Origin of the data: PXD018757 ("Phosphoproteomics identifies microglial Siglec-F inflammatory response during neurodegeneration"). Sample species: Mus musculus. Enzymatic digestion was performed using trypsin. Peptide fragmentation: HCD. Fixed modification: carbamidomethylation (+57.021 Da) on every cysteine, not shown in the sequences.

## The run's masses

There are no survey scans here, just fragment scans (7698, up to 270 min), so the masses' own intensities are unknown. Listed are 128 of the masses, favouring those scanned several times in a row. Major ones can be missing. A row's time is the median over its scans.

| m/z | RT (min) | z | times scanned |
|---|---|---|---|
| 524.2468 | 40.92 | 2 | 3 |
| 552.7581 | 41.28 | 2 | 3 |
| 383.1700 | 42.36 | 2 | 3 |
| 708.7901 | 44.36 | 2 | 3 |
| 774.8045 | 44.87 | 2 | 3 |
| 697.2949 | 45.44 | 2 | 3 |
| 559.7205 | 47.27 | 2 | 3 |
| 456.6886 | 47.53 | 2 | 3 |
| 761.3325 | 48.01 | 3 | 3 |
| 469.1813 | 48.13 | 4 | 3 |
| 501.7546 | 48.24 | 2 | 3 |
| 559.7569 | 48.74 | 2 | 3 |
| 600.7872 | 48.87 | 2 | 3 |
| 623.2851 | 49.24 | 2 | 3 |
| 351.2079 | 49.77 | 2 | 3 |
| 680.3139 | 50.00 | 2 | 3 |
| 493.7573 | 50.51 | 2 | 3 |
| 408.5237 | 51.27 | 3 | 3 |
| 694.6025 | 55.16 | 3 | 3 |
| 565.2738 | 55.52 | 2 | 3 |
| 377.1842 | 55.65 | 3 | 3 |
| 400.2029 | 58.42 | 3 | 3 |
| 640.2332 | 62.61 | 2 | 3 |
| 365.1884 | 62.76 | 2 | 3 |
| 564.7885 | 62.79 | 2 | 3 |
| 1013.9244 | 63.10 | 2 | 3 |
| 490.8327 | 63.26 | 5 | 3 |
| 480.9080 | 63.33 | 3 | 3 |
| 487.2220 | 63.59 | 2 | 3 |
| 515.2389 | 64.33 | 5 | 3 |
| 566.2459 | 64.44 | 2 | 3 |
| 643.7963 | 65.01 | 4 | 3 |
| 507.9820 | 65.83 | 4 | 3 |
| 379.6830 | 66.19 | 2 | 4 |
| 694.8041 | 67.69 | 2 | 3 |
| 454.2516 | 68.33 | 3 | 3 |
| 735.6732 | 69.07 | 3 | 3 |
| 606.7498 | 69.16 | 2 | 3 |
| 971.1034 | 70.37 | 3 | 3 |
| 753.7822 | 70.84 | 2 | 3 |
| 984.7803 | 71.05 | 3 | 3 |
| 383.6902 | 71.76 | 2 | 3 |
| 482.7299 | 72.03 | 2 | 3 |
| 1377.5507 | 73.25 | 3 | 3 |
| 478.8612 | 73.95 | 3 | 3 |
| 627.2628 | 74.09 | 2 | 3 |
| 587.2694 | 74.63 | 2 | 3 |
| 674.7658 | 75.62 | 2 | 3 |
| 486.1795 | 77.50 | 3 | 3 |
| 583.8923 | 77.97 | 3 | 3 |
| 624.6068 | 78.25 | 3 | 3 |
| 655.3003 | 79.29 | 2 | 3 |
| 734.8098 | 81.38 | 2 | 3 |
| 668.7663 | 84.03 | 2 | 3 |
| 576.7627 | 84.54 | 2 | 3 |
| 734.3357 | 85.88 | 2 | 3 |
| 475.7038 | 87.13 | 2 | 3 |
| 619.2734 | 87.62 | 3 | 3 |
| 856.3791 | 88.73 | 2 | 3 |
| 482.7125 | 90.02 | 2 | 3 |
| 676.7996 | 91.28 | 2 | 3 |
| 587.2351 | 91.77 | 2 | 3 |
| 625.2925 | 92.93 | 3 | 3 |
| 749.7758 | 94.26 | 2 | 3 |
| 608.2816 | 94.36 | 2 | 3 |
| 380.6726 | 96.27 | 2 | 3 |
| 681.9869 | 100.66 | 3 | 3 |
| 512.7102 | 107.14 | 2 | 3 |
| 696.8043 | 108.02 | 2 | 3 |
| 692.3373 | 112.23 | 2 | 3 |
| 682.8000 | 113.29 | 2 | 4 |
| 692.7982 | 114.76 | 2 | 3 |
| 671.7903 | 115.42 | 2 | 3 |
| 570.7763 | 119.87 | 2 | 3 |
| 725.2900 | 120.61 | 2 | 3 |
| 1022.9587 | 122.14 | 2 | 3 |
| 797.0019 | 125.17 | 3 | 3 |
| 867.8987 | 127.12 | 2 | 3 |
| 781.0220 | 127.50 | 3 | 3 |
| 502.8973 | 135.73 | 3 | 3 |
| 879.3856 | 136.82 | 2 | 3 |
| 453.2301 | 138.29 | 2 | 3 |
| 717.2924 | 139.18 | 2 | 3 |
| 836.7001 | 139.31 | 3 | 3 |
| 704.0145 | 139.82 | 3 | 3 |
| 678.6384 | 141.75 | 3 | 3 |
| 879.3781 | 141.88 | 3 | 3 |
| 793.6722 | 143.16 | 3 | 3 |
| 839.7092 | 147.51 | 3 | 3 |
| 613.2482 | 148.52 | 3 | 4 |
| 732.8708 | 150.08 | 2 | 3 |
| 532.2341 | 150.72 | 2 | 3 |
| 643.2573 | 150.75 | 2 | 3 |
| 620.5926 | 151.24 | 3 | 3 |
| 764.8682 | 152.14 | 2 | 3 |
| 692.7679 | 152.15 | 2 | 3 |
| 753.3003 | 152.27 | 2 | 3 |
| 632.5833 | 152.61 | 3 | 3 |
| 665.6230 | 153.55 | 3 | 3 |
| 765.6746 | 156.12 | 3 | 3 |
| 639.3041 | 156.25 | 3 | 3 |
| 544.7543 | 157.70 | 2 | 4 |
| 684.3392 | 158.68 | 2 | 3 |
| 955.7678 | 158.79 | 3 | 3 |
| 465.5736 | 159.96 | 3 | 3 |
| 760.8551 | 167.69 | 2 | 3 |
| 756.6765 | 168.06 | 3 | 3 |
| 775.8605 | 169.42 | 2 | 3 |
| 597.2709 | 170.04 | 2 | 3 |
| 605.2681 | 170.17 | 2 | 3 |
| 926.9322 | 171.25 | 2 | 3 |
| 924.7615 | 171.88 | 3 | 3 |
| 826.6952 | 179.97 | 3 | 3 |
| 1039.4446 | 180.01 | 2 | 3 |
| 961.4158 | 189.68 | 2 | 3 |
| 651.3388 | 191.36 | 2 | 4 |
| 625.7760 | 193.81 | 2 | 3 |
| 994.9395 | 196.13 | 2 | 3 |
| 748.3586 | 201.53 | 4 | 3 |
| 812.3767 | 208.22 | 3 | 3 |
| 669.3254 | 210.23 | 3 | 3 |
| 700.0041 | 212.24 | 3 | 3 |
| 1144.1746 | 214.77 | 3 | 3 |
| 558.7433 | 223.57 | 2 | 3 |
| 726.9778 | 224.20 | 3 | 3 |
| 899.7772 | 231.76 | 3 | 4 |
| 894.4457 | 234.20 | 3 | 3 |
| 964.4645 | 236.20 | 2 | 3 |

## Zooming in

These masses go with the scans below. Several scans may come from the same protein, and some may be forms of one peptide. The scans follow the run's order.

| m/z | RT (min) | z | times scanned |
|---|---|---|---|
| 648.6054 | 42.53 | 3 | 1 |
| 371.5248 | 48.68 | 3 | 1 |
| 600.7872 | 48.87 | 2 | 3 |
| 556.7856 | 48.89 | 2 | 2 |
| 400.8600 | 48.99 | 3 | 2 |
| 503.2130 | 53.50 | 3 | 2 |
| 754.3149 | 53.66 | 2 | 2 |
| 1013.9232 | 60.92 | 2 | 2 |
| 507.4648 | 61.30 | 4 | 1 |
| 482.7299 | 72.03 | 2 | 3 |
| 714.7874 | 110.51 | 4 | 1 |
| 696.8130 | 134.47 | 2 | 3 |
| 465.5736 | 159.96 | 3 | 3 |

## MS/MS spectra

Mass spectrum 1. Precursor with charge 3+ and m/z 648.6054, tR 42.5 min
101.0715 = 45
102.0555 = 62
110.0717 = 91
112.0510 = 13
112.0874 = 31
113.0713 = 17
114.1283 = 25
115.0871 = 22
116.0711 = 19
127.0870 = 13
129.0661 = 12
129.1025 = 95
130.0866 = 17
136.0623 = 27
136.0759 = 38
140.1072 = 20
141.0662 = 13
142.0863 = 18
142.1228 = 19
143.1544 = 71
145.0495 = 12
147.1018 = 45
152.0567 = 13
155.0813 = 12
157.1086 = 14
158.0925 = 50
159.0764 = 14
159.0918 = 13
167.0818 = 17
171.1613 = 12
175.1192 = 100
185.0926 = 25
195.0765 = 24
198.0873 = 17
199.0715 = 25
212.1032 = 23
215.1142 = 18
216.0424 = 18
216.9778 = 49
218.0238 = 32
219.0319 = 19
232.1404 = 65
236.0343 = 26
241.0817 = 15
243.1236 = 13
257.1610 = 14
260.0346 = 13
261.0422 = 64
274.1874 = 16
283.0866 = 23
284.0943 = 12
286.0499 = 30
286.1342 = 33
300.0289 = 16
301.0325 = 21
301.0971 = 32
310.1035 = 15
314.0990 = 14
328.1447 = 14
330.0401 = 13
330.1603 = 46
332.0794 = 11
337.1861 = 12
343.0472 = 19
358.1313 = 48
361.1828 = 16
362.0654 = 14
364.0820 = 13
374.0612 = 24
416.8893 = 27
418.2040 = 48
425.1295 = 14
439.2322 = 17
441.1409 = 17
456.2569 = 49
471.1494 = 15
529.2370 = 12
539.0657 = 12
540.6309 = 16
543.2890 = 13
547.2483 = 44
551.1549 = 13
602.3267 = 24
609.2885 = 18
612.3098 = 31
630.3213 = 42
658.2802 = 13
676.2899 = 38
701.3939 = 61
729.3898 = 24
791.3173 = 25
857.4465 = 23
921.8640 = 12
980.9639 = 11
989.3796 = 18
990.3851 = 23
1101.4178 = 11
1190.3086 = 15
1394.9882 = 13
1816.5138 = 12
Best match: RIADSSVQT(+79.97)DDEEGEGR
Confidence: secure
Alternative assignments: none
Source protein: Protein bassoon (Bsn, O88737)
Interpreted peaks: 101.0715 (immonium Q), 102.0555 (immonium E), 112.0874 (immonium R-NH3), 127.0870 (b2-NH3²⁺), 157.1086 (y1-H2O), 158.0925 (y1-NH3), 175.1192 (y1), 215.1142 (y2-NH3), 232.1404 (y2), 361.1828 (y3), 418.2040 (y4), 439.2322 (b4-NH3), 456.2569 (b4), 529.2370 (y5-H2O), 543.2890 (b5), 547.2483 (y5), 602.3267 (a6), 612.3098 (b6-H2O), 630.3213 (b6), 658.2802 (y6-H2O), 676.2899 (y6), 701.3939 (a7), 729.3898 (b7), 791.3173 (y7), 857.4465 (b8), 989.3796 (y9-H3PO4)

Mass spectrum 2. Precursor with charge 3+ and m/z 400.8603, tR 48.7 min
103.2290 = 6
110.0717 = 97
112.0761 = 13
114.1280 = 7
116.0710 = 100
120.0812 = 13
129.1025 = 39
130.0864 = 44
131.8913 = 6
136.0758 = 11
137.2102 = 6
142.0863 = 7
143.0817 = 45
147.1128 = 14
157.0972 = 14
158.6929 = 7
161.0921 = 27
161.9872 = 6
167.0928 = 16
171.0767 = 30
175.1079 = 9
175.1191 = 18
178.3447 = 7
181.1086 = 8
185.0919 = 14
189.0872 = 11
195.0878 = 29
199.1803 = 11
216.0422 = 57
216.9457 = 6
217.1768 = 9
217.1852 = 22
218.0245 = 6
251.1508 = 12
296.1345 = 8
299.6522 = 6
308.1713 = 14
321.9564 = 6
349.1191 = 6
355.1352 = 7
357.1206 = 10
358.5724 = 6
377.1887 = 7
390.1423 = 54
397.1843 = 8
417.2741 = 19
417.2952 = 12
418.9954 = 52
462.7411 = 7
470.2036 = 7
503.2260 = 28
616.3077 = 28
Best match: STTTGHLIY(+79.97)K
Confidence: secure
Alternative assignments: none
Source protein: Elongation factor 1-alpha 1 (Eef1a1, P10126) (or a close relative)
Interpreted peaks: 110.0717 (immonium H), 129.1025 (y1-H2O), 130.0864 (y1-NH3), 136.0758 (immonium Y), 147.1128 (y1), 161.0921 (a2), 171.0767 (b2-H2O), 189.0872 (b2), 216.0422 (immonium Y(ph)), 296.1345 (int(TGH)), 308.1713 (int(GHL)), 377.1887 (y5²⁺), 390.1423 (y2), 397.1843 (y6-NH3²⁺), 470.2036 (int(LIY(+79.97))), 503.2260 (y3), 616.3077 (y4)

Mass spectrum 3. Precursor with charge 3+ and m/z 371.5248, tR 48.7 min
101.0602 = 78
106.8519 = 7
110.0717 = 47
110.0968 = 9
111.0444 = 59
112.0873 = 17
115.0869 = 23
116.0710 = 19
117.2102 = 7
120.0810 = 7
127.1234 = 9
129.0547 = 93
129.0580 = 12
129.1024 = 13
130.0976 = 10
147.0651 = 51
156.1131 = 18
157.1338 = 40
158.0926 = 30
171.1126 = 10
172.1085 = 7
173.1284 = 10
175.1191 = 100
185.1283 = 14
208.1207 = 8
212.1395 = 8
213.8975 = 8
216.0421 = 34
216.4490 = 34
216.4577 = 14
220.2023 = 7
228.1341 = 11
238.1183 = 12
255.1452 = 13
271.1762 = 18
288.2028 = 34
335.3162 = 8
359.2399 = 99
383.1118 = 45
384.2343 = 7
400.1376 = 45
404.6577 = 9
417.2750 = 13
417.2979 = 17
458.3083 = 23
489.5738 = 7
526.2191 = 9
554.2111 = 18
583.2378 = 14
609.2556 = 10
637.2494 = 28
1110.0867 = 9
Best match: Y(+79.97)RPGTVALR
Confidence: secure
Alternative assignments: none
Source protein: Histone H3.3 (H3-3a, P84244) (or a close relative)
Interpreted peaks: 112.0873 (immonium R-NH3), 158.0926 (y1-NH3), 175.1191 (y1), 216.0421 (a1), 271.1762 (y2-NH3), 288.2028 (y2), 359.2399 (y3), 383.1118 (b2-NH3), 400.1376 (b2), 458.3083 (y4), 526.2191 (a4), 554.2111 (b4), 637.2494 (b5-H2O)

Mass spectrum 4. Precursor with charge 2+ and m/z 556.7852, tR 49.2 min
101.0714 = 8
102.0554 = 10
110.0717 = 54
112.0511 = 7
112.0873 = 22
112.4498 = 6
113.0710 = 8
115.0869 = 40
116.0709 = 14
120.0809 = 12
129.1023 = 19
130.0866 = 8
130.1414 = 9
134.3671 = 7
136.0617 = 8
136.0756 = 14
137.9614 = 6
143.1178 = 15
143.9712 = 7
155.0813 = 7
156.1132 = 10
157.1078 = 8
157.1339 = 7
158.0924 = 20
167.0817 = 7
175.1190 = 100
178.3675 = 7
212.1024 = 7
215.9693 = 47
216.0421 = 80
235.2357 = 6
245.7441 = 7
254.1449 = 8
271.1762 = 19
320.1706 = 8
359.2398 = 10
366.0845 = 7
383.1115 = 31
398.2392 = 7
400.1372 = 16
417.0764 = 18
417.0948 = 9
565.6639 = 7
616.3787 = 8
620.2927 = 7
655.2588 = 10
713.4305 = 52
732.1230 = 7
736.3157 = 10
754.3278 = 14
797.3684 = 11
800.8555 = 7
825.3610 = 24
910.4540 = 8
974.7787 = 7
The same neutral mass as scan 3, in a different charge state and at about the same time. The peaks in common include that scan's b2, y1 and y3.
Best match: Y(+79.97)RPGTVALR
Confidence: secure
Alternative assignments: none
Source protein: Histone H3.3 (H3-3a, P84244) (or a close relative)
Interpreted peaks: 112.0873 (immonium R-NH3), 136.0756 (immonium Y), 155.0813 (int(PG)), 157.1078 (y1-H2O), 158.0924 (y1-NH3), 175.1190 (y1), 216.0421 (a1), 271.1762 (y2-NH3), 359.2398 (y3), 383.1115 (b2-NH3), 400.1372 (b2), 616.3787 (y6), 655.2588 (b5), 713.4305 (y7), 736.3157 (b6-H2O), 754.3278 (b6), 797.3684 (a7), 825.3610 (b7)

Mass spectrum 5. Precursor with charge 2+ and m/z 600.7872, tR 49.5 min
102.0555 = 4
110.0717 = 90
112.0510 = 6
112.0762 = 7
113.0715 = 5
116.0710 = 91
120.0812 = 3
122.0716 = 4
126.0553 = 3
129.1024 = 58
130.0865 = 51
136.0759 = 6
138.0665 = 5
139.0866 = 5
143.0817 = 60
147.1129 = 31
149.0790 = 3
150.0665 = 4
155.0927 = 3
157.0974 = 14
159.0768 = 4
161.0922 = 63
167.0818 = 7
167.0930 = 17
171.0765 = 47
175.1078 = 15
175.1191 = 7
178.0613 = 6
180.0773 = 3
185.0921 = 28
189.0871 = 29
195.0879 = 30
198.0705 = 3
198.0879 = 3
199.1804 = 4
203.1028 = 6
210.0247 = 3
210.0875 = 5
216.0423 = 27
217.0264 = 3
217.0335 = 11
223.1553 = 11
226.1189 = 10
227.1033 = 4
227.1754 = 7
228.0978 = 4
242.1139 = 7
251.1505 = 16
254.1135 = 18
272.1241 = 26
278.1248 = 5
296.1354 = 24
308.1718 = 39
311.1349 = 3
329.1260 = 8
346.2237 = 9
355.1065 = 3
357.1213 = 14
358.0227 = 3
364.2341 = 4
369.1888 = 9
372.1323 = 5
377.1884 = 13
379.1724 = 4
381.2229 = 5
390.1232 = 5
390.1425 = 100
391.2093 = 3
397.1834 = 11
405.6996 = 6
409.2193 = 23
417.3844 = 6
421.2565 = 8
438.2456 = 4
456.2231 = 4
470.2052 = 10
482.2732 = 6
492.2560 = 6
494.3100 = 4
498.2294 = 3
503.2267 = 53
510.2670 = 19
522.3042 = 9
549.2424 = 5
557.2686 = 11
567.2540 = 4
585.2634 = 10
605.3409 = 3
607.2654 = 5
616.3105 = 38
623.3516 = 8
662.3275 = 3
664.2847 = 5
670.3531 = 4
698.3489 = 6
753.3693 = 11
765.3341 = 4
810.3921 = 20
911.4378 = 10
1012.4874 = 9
The same neutral mass as scan 2, at another charge. Recurring here: scan 2's b2, y1, y2, y3, y4 and y5²⁺.
Best match: STTTGHLIY(+79.97)K
Confidence: secure
Alternative assignments: none
Source protein: Elongation factor 1-alpha 1 (Eef1a1, P10126) (or a close relative)
Interpreted peaks: 110.0717 (immonium H), 129.1024 (y1-H2O), 130.0865 (y1-NH3), 136.0759 (immonium Y), 147.1129 (y1), 159.0768 (int(TG)), 161.0922 (a2), 167.0930 (int(GH-CO)), 171.0765 (b2-H2O), 175.1078 (int(TT-CO)), 185.0921 (int(TT-H2O)), 189.0871 (b2), 195.0879 (int(GH)), 199.1804 (int(LI-CO)), 203.1028 (int(TT)), 216.0423 (immonium Y(ph)), 223.1553 (int(HL-CO)), 227.1754 (int(LI)), 251.1505 (int(HL)), 272.1241 (b3-H2O), 278.1248 (int(TGH-H2O)), 296.1354 (int(TGH)), 308.1718 (int(GHL)), 329.1260 (int(IY(+79.97)-CO)), 357.1213 (int(IY(+79.97))), 364.2341 (int(HLI)), 372.1323 (y2-H2O), 377.1884 (y5²⁺), 390.1425 (y2), 397.1834 (y6-NH3²⁺), 405.6996 (y6²⁺), 409.2193 (int(TGHL)), 421.2565 (int(GHLI)), 456.2231 (y7²⁺), 470.2052 (int(LIY(+79.97))), 498.2294 (y8-NH3²⁺), 503.2267 (y3), 557.2686 (y9²⁺), 567.2540 (b6-H2O), 585.2634 (b6), 607.2654 (int(HLIY(+79.97))), 616.3105 (y4), 670.3531 (a7), 698.3489 (b7), 753.3693 (y5), 810.3921 (y6), 911.4378 (y7), 1012.4874 (y8)

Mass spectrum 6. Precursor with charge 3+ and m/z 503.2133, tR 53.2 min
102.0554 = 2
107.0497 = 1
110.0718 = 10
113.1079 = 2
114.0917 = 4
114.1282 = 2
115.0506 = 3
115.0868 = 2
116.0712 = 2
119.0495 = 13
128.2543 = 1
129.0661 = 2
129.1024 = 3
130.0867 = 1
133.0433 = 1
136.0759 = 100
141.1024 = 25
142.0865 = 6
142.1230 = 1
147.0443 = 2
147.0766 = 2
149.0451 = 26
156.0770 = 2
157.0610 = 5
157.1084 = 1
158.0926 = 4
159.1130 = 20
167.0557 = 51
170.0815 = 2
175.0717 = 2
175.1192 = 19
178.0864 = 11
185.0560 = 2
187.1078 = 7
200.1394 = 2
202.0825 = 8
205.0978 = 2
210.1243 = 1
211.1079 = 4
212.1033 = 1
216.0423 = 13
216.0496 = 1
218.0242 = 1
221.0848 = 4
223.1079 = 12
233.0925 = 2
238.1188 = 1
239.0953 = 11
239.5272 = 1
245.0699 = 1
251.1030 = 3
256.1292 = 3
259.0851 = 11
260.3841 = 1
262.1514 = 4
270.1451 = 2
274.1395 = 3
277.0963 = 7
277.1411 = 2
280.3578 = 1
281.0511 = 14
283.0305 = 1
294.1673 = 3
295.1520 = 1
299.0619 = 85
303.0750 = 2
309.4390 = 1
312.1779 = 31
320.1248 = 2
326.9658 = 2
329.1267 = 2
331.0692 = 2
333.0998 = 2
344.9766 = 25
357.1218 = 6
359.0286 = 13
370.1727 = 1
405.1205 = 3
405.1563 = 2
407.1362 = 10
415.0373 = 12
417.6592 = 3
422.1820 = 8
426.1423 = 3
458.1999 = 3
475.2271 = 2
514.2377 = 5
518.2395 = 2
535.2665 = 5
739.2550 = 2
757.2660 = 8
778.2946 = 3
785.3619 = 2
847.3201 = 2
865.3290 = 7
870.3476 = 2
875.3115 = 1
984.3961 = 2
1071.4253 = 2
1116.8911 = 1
Best match: YSSVSNIY(+79.97)SDHR
Confidence: secure
Alternative assignments: none
Source protein: Protein bassoon (Bsn, O88737)
Interpreted peaks: 110.0718 (immonium H), 136.0759 (immonium Y), 157.1084 (y1-H2O), 158.0926 (y1-NH3), 175.1192 (y1), 205.0978 (y3-H2O²⁺), 216.0423 (immonium Y(ph)), 223.1079 (a2), 233.0925 (b2-H2O), 251.1030 (b2), 256.1292 (int(SSV-H2O)), 274.1395 (int(SSV)), 294.1673 (y2-H2O), 295.1520 (y2-NH3), 312.1779 (y2), 320.1248 (b3-H2O), 514.2377 (y4), 739.2550 (y5-H2O), 757.2660 (y5), 870.3476 (y6), 984.3961 (y7), 1071.4253 (y8)

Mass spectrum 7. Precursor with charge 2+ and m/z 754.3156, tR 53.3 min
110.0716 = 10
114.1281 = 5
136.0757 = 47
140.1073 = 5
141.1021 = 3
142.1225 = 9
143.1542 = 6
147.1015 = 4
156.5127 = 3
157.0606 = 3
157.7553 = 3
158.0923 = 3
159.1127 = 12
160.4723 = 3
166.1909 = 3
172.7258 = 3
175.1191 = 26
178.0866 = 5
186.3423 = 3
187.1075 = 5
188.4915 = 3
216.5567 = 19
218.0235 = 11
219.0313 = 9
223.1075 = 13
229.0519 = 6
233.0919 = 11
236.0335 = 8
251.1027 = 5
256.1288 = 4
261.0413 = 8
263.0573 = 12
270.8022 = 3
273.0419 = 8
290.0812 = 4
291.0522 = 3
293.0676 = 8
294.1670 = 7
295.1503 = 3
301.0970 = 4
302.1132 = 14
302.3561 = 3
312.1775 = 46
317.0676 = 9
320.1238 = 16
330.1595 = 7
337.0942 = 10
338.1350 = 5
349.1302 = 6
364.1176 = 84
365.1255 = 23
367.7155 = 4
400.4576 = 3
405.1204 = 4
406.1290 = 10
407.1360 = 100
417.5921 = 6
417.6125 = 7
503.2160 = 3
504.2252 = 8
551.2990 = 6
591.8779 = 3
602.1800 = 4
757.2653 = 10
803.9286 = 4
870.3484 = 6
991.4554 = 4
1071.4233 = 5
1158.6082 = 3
The same neutral mass as scan 6, in a different charge state and at about the same time. Recurring here: that scan's b2, y1, y2, y5, y6 and y8.
Best match: YSSVSNIY(+79.97)SDHR
Confidence: probable
Alternative assignments: none
Source protein: Protein bassoon (Bsn, O88737)
Interpreted peaks: 110.0716 (immonium H), 136.0757 (immonium Y), 158.0923 (y1-NH3), 175.1191 (y1), 223.1075 (a2), 233.0919 (b2-H2O), 251.1027 (b2), 294.1670 (y2-H2O), 295.1503 (y2-NH3), 312.1775 (y2), 320.1238 (b3-H2O), 338.1350 (b3), 757.2653 (y5), 870.3484 (y6), 1071.4233 (y8)

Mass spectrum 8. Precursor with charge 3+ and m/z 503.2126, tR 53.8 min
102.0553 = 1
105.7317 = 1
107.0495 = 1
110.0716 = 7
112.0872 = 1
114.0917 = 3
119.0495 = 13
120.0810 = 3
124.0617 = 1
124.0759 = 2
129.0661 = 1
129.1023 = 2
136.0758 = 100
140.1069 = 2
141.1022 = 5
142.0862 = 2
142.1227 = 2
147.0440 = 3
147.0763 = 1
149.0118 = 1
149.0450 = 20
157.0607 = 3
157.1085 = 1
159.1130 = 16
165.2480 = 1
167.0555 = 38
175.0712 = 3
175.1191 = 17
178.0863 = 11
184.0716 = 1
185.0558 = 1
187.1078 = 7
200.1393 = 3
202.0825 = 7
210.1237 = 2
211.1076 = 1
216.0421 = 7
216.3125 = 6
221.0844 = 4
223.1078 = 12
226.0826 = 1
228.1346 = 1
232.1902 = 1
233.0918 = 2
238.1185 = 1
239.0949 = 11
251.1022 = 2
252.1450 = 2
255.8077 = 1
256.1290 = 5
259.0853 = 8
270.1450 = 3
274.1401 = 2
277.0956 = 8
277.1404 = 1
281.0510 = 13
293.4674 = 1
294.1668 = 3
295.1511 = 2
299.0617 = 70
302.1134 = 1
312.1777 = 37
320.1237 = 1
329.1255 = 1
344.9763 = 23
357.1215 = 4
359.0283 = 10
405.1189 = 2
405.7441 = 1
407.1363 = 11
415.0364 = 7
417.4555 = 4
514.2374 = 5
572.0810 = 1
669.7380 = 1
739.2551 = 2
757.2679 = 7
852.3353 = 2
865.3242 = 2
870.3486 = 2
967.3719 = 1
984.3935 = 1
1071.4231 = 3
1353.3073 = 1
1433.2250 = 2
The same neutral mass as scan 7, in a different charge state. Shared peaks include that scan's b2, y1, y2, y5, y6 and y8.
Best match: YSSVSNIY(+79.97)SDHR
Confidence: secure
Alternative assignments: none
Source protein: Protein bassoon (Bsn, O88737)
Interpreted peaks: 110.0716 (immonium H), 112.0872 (immonium R-NH3), 136.0758 (immonium Y), 157.1085 (y1-H2O), 175.1191 (y1), 216.0421 (immonium Y(ph)), 223.1078 (a2), 233.0918 (b2-H2O), 251.1022 (b2), 256.1290 (int(SSV-H2O)), 274.1401 (int(SSV)), 294.1668 (y2-H2O), 295.1511 (y2-NH3), 312.1777 (y2), 320.1237 (b3-H2O), 514.2374 (y4), 739.2551 (y5-H2O), 757.2679 (y5), 852.3353 (y6-H2O), 870.3486 (y6), 967.3719 (y7-NH3), 984.3935 (y7), 1071.4231 (y8)

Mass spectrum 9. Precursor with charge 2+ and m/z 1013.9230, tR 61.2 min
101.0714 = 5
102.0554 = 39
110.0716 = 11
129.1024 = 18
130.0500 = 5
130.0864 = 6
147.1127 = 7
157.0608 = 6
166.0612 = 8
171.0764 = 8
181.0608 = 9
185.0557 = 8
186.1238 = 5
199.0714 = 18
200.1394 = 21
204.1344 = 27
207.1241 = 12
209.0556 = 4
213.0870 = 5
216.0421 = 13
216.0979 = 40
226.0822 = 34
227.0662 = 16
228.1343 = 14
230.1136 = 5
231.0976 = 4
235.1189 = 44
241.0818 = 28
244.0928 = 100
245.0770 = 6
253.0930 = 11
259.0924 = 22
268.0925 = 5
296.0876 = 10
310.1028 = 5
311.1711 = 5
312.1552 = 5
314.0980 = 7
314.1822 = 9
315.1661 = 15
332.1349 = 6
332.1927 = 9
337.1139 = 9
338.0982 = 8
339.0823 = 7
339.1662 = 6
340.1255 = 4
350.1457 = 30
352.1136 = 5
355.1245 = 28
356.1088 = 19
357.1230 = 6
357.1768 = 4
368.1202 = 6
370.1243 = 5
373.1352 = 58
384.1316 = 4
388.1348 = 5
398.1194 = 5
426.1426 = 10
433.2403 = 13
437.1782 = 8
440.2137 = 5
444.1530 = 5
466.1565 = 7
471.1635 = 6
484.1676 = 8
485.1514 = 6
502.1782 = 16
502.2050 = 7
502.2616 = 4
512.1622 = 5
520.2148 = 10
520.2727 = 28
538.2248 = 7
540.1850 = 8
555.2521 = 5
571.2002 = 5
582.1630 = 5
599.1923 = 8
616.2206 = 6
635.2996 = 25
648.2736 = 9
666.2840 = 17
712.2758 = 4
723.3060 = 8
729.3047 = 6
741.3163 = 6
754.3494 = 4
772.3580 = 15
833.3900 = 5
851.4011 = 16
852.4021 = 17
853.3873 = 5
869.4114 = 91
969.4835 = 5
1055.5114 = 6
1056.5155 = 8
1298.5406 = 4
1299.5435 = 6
Best match: NEEENIY(+79.97)SVPHDSTQGK
Confidence: probable
Alternative assignments: none
Source protein: Rho GTPase-activating protein 35 (Arhgap35, Q91YM2)
Interpreted peaks: 101.0714 (immonium Q), 102.0554 (immonium E), 110.0716 (immonium H), 129.1024 (y1-H2O), 130.0864 (y1-NH3), 147.1127 (y1), 186.1238 (y2-H2O), 200.1394 (int(NI-CO)), 204.1344 (y2), 207.1241 (int(PH-CO)), 216.0421 (immonium Y(ph)), 216.0979 (a2), 226.0822 (b2-H2O), 227.0662 (b2-NH3), 228.1343 (int(NI)), 230.1136 (int(TQ)), 231.0976 (int(EE-CO)), 235.1189 (int(PH)), 241.0818 (int(EE-H2O)), 244.0928 (b2), 253.0930 (int(HD)), 259.0924 (int(EE)), 314.1822 (y3-H2O), 315.1661 (y3-NH3), 332.1927 (y3), 339.1662 (int(ENI-H2O)), 340.1255 (int(HDS)), 350.1457 (int(PHD)), 355.1245 (b3-H2O), 356.1088 (b3-NH3), 357.1230 (int(IY(+79.97))), 357.1768 (int(ENI)), 370.1243 (int(EEE-H2O)), 373.1352 (b3), 388.1348 (int(EEE)), 426.1426 (int(IY(+79.97)S-H2O)), 433.2403 (y4), 437.1782 (int(PHDS)), 444.1530 (int(IY(+79.97)S)), 471.1635 (int(NIY(+79.97))), 484.1676 (b4-H2O), 485.1514 (b4-NH3), 502.1782 (b4), 502.2616 (y5-H2O), 520.2727 (y5), 538.2248 (int(PHDST)), 599.1923 (b5-NH3), 616.2206 (b5), 635.2996 (y6), 666.2840 (int(PHDSTQ)), 712.2758 (b6-NH3), 729.3047 (b6), 754.3494 (y7-H2O), 772.3580 (y7), 851.4011 (y8-H2O), 852.4021 (y8-H2O M+1), 869.4114 (y8), 1055.5114 (y10), 1056.5155 (y10 M+1), 1298.5406 (y11), 1299.5435 (y11 M+1)

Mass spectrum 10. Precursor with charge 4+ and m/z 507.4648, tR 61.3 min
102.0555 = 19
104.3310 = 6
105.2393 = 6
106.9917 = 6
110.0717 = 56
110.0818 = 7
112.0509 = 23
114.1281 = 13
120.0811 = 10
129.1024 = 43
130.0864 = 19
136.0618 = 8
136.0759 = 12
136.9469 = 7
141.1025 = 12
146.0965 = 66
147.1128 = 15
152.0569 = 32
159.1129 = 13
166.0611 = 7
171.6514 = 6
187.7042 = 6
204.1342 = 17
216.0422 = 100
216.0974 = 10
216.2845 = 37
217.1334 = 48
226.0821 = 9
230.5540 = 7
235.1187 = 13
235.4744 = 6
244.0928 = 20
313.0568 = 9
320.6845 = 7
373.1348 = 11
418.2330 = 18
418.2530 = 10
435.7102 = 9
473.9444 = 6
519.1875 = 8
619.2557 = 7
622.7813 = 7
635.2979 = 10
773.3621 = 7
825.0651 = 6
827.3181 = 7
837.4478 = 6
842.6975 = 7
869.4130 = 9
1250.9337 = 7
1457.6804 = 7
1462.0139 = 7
The same neutral mass as scan 9, in a different charge state and at about the same time. Recurring here: that scan's b2, b3, y1, y2, y6 and y8.
Best match: NEEENIY(+79.97)SVPHDSTQGK
Confidence: favoured
Alternative assignments: NEEENIYS(+79.97)VPHDSTQGK [outside chance]
Same sequence; the site is what is uncertain.
Source protein: Rho GTPase-activating protein 35 (Arhgap35, Q91YM2)
Interpreted peaks for the leading candidate: 102.0555 (immonium E), 110.0717 (immonium H), 129.1024 (y1-H2O), 130.0864 (y1-NH3), 136.0759 (immonium Y), 147.1128 (y1), 204.1342 (y2), 216.0422 (immonium Y(ph)), 216.0974 (a2), 226.0821 (b2-H2O), 244.0928 (b2), 373.1348 (b3), 635.2979 (y6), 869.4130 (y8)

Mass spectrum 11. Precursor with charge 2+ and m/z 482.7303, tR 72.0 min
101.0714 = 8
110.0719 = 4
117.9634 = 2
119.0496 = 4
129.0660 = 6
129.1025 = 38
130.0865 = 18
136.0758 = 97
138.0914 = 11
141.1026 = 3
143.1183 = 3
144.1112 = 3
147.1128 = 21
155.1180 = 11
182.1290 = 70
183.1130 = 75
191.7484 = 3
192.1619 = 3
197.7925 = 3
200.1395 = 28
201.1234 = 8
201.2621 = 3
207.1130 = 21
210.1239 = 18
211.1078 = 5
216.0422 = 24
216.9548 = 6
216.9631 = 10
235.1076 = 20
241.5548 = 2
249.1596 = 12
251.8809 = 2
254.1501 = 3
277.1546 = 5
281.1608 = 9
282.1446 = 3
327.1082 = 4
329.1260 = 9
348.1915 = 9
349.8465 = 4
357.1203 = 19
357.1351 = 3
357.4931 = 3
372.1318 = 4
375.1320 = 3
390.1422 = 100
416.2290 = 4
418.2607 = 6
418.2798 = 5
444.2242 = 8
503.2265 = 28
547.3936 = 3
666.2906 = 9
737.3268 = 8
Best match: QVAYIY(+79.97)K
Confidence: secure
Alternative assignments: none
Source protein: Adenylyl cyclase-associated protein 1 (Cap1, P40124)
Interpreted peaks: 101.0714 (a1), 129.1025 (y1-H2O), 130.0865 (y1-NH3), 136.0758 (immonium Y), 147.1128 (y1), 200.1395 (a2), 207.1130 (int(AY-CO)), 210.1239 (b2-H2O), 211.1078 (b2-NH3), 216.0422 (immonium Y(ph)), 235.1076 (int(AY)), 249.1596 (int(YI-CO)), 277.1546 (int(YI)), 281.1608 (b3-H2O), 282.1446 (b3-NH3), 329.1260 (int(IY(+79.97)-CO)), 348.1915 (int(AYI)), 357.1203 (int(IY(+79.97))), 372.1318 (y2-H2O), 390.1422 (y2), 444.2242 (b4-H2O), 503.2265 (y3), 666.2906 (y4), 737.3268 (y5)

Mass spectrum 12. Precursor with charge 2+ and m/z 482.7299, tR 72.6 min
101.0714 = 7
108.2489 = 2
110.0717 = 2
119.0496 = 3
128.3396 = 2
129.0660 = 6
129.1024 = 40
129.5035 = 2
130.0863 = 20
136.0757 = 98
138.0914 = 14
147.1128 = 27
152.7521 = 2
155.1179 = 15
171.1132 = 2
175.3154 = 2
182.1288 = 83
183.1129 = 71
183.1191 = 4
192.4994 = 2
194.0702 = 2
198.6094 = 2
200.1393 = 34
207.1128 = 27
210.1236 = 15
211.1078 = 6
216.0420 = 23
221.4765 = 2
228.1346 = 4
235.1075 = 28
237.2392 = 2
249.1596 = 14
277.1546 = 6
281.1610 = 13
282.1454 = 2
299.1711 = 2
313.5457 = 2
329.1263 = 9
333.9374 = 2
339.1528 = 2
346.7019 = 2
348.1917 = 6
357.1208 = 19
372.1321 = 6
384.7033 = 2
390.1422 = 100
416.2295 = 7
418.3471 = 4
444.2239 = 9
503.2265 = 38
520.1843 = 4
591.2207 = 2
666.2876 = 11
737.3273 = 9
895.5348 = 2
Same precursor as scan 11. Shared peaks include that scan's y1, y2, y3, y4 and y5.
Best match: QVAYIY(+79.97)K
Confidence: secure
Alternative assignments: none
Source protein: Adenylyl cyclase-associated protein 1 (Cap1, P40124)
Interpreted peaks: 101.0714 (a1), 129.1024 (y1-H2O), 130.0863 (y1-NH3), 136.0757 (immonium Y), 147.1128 (y1), 171.1132 (int(VA)), 200.1393 (a2), 207.1128 (int(AY-CO)), 210.1236 (b2-H2O), 211.1078 (b2-NH3), 216.0420 (immonium Y(ph)), 228.1346 (b2), 235.1075 (int(AY)), 249.1596 (int(YI-CO)), 277.1546 (int(YI)), 281.1610 (b3-H2O), 282.1454 (b3-NH3), 299.1711 (b3), 329.1263 (int(IY(+79.97)-CO)), 348.1917 (int(AYI)), 357.1208 (int(IY(+79.97))), 372.1321 (y2-H2O), 390.1422 (y2), 444.2239 (b4-H2O), 503.2265 (y3), 520.1843 (int(YIY(+79.97))), 591.2207 (int(AYIY(+79.97))), 666.2876 (y4), 737.3273 (y5)

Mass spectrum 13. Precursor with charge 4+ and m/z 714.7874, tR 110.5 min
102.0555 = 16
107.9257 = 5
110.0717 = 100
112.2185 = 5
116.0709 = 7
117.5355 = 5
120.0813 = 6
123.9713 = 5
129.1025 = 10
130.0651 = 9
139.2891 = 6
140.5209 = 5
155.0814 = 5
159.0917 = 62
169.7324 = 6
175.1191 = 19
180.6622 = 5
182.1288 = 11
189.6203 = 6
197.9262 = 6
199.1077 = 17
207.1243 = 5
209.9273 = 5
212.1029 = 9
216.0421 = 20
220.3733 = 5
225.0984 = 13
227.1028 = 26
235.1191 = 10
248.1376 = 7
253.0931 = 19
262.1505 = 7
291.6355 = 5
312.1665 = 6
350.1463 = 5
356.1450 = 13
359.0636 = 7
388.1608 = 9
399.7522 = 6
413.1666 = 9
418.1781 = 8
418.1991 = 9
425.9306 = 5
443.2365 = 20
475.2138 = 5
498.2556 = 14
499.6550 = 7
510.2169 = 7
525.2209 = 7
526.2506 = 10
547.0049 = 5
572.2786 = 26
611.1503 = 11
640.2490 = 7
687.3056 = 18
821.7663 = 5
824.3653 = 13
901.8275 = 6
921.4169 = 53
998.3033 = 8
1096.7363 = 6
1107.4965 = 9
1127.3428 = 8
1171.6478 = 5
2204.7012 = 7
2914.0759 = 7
Best match: HSYHDY(+79.97)DEPPEEGLWPHDEGGPGR
Confidence: secure
Alternative assignments: none
Source protein: Protein bassoon (Bsn, O88737)
Interpreted peaks: 102.0555 (immonium E), 110.0717 (immonium H), 155.0814 (int(GP)), 159.0917 (immonium W), 175.1191 (y1), 199.1077 (int(EP-CO)), 207.1243 (int(PH-CO)), 212.1029 (int(GGP)), 216.0421 (immonium Y(ph)), 225.0984 (b2), 227.1028 (int(EP)), 235.1191 (int(PH)), 253.0931 (int(HD)), 312.1665 (y3-NH3), 350.1463 (int(PHD)), 356.1450 (int(PEE)), 359.0636 (int(DY(+79.97))), 388.1608 (b3), 413.1666 (int(PEEG)), 443.2365 (y5), 499.6550 (b7²⁺), 510.2169 (int(PPEEG)), 525.2209 (b4), 526.2506 (int(PEEGL)), 572.2786 (y6), 611.1503 (int(HDY(+79.97)D)), 640.2490 (b5), 687.3056 (y7), 824.3653 (y8), 921.4169 (y9), 998.3033 (b7), 1107.4965 (y10), 1127.3428 (b8)

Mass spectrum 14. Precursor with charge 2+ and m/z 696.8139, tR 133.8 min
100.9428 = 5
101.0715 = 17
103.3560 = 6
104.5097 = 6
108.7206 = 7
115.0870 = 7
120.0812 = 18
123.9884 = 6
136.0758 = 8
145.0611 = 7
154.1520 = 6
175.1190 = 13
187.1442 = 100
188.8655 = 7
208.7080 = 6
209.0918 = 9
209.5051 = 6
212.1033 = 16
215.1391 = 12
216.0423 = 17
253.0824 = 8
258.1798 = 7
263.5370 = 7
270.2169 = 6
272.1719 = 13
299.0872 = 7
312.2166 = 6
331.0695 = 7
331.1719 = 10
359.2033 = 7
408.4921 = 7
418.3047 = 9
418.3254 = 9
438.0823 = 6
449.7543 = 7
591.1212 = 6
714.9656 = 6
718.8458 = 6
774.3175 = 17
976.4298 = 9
Best match: TLDSGGFY(+79.97)ISPR
Confidence: probable
Alternative assignments: none
Source protein: Tyrosine-protein kinase HCK (Hck, P08103)
Interpreted peaks: 120.0812 (immonium F), 136.0758 (immonium Y), 145.0611 (int(SG)), 175.1190 (y1), 187.1442 (a2), 215.1391 (b2), 216.0423 (immonium Y(ph)), 272.1719 (y2), 359.2033 (y3), 976.4298 (y8)

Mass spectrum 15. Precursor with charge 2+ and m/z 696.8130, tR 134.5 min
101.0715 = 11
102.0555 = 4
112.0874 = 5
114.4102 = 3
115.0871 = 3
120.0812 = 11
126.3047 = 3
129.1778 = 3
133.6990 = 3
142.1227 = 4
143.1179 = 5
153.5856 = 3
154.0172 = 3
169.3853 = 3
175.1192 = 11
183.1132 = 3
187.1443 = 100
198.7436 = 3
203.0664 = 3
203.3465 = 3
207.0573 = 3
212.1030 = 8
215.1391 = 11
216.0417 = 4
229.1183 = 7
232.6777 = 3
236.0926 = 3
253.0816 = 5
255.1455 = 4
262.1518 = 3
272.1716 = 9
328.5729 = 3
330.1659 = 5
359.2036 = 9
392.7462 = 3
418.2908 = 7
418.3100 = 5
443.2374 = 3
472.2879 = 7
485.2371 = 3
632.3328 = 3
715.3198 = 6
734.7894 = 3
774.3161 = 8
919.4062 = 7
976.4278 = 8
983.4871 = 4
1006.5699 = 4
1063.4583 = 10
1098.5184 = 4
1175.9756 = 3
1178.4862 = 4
The same precursor as scan 14. Shared peaks include that scan's b2, y1, y2, y3 and y8.
Best match: TLDSGGFY(+79.97)ISPR
Confidence: secure
Alternative assignments: none
Source protein: Tyrosine-protein kinase HCK (Hck, P08103)
Interpreted peaks: 112.0874 (immonium R-NH3), 120.0812 (immonium F), 175.1192 (y1), 187.1443 (a2), 203.0664 (int(DS)), 215.1391 (b2), 216.0417 (immonium Y(ph)), 229.1183 (int(LD)), 255.1455 (y2-NH3), 272.1716 (y2), 330.1659 (b3), 359.2036 (y3), 472.2879 (y4), 715.3198 (y5), 919.4062 (y7), 976.4278 (y8), 1063.4583 (y9), 1178.4862 (y10)

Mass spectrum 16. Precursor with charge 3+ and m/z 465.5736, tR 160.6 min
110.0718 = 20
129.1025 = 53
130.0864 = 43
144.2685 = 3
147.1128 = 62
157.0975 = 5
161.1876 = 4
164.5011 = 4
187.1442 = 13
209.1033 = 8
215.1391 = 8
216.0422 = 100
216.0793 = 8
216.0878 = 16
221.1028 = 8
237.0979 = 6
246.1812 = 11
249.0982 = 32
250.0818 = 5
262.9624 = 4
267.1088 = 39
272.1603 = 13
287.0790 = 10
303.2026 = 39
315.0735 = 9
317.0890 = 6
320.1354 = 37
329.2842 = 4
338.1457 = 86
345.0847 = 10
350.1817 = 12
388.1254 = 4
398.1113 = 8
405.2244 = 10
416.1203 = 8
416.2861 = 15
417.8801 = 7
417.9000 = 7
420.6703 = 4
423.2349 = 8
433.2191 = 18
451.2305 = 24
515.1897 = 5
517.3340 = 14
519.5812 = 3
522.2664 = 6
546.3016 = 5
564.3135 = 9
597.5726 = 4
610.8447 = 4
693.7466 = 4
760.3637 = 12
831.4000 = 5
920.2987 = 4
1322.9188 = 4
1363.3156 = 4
Best match: EHALLAY(+79.97)TLGVK
Confidence: secure
Alternative assignments: none
Source protein: Elongation factor 1-alpha 1 (Eef1a1, P10126) (or a close relative)
Interpreted peaks: 110.0718 (immonium H), 129.1025 (y1-H2O), 130.0864 (y1-NH3), 147.1128 (y1), 157.0975 (int(GV)), 187.1442 (int(TL-CO)), 209.1033 (int(HA)), 215.1391 (int(TL)), 216.0422 (immonium Y(ph)), 246.1812 (y2), 249.0982 (b2-H2O), 267.1088 (b2), 272.1603 (int(TLG)), 287.0790 (int(AY(+79.97)-CO)), 303.2026 (y3), 315.0735 (int(AY(+79.97))), 317.0890 (int(Y(+79.97)T-CO)), 320.1354 (b3-H2O), 338.1457 (b3), 345.0847 (int(Y(+79.97)T)), 398.1113 (int(AY(+79.97)T-H2O)), 416.1203 (int(AY(+79.97)T)), 416.2861 (y4), 423.2349 (a4), 433.2191 (b4-H2O), 451.2305 (b4), 515.1897 (int(Y(+79.97)TLG)), 517.3340 (y5), 546.3016 (b5-H2O), 564.3135 (b5), 760.3637 (y6), 831.4000 (y7)

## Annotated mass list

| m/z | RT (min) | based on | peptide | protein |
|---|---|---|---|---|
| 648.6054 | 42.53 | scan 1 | RIADSSVQT(+79.97)DDEEGEGR | Bsn |
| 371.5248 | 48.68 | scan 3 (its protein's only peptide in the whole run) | Y(+79.97)RPGTVALR | H3-3a (or a close relative) (rests on one peptide) |
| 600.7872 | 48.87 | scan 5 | STTTGHLIY(+79.97)K | Eef1a1 (or a close relative) |
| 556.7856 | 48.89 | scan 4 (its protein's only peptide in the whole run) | Y(+79.97)RPGTVALR | H3-3a (or a close relative) (rests on one peptide) |
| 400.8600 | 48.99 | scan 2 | STTTGHLIY(+79.97)K | Eef1a1 (or a close relative) |
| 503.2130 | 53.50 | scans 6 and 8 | YSSVSNIY(+79.97)SDHR | Bsn |
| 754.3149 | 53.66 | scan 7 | YSSVSNIY(+79.97)SDHR | Bsn |
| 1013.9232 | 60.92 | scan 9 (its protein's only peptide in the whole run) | NEEENIY(+79.97)SVPHDSTQGK | Arhgap35 (rests on one peptide) |
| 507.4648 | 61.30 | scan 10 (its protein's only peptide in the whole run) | NEEENIY(+79.97)SVPHDSTQGK (site uncertain) | Arhgap35 (rests on one peptide) |
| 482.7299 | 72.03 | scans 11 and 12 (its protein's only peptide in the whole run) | QVAYIY(+79.97)K | Cap1 (rests on one peptide) |
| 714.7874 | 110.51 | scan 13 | HSYHDY(+79.97)DEPPEEGLWPHDEGGPGR | Bsn |
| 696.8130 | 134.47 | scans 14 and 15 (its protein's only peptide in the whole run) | TLDSGGFY(+79.97)ISPR | Hck (rests on one peptide) |
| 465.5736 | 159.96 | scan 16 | EHALLAY(+79.97)TLGVK | Eef1a1 (or a close relative) |

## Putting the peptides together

- Scans 1, 6, 7, 8 and 13: 3 peptides of Protein bassoon (Bsn, O88737). These scans cover residues 2066-2077, 2587-2603 and 3623-3646 of its 3942 residues.
- Scans 2, 5 and 16: 2 peptides of Elongation factor 1-alpha 1 (Eef1a1, P10126). These scans cover residues 21-30 and 135-146 of its 462 residues. Each could also come from a close relative.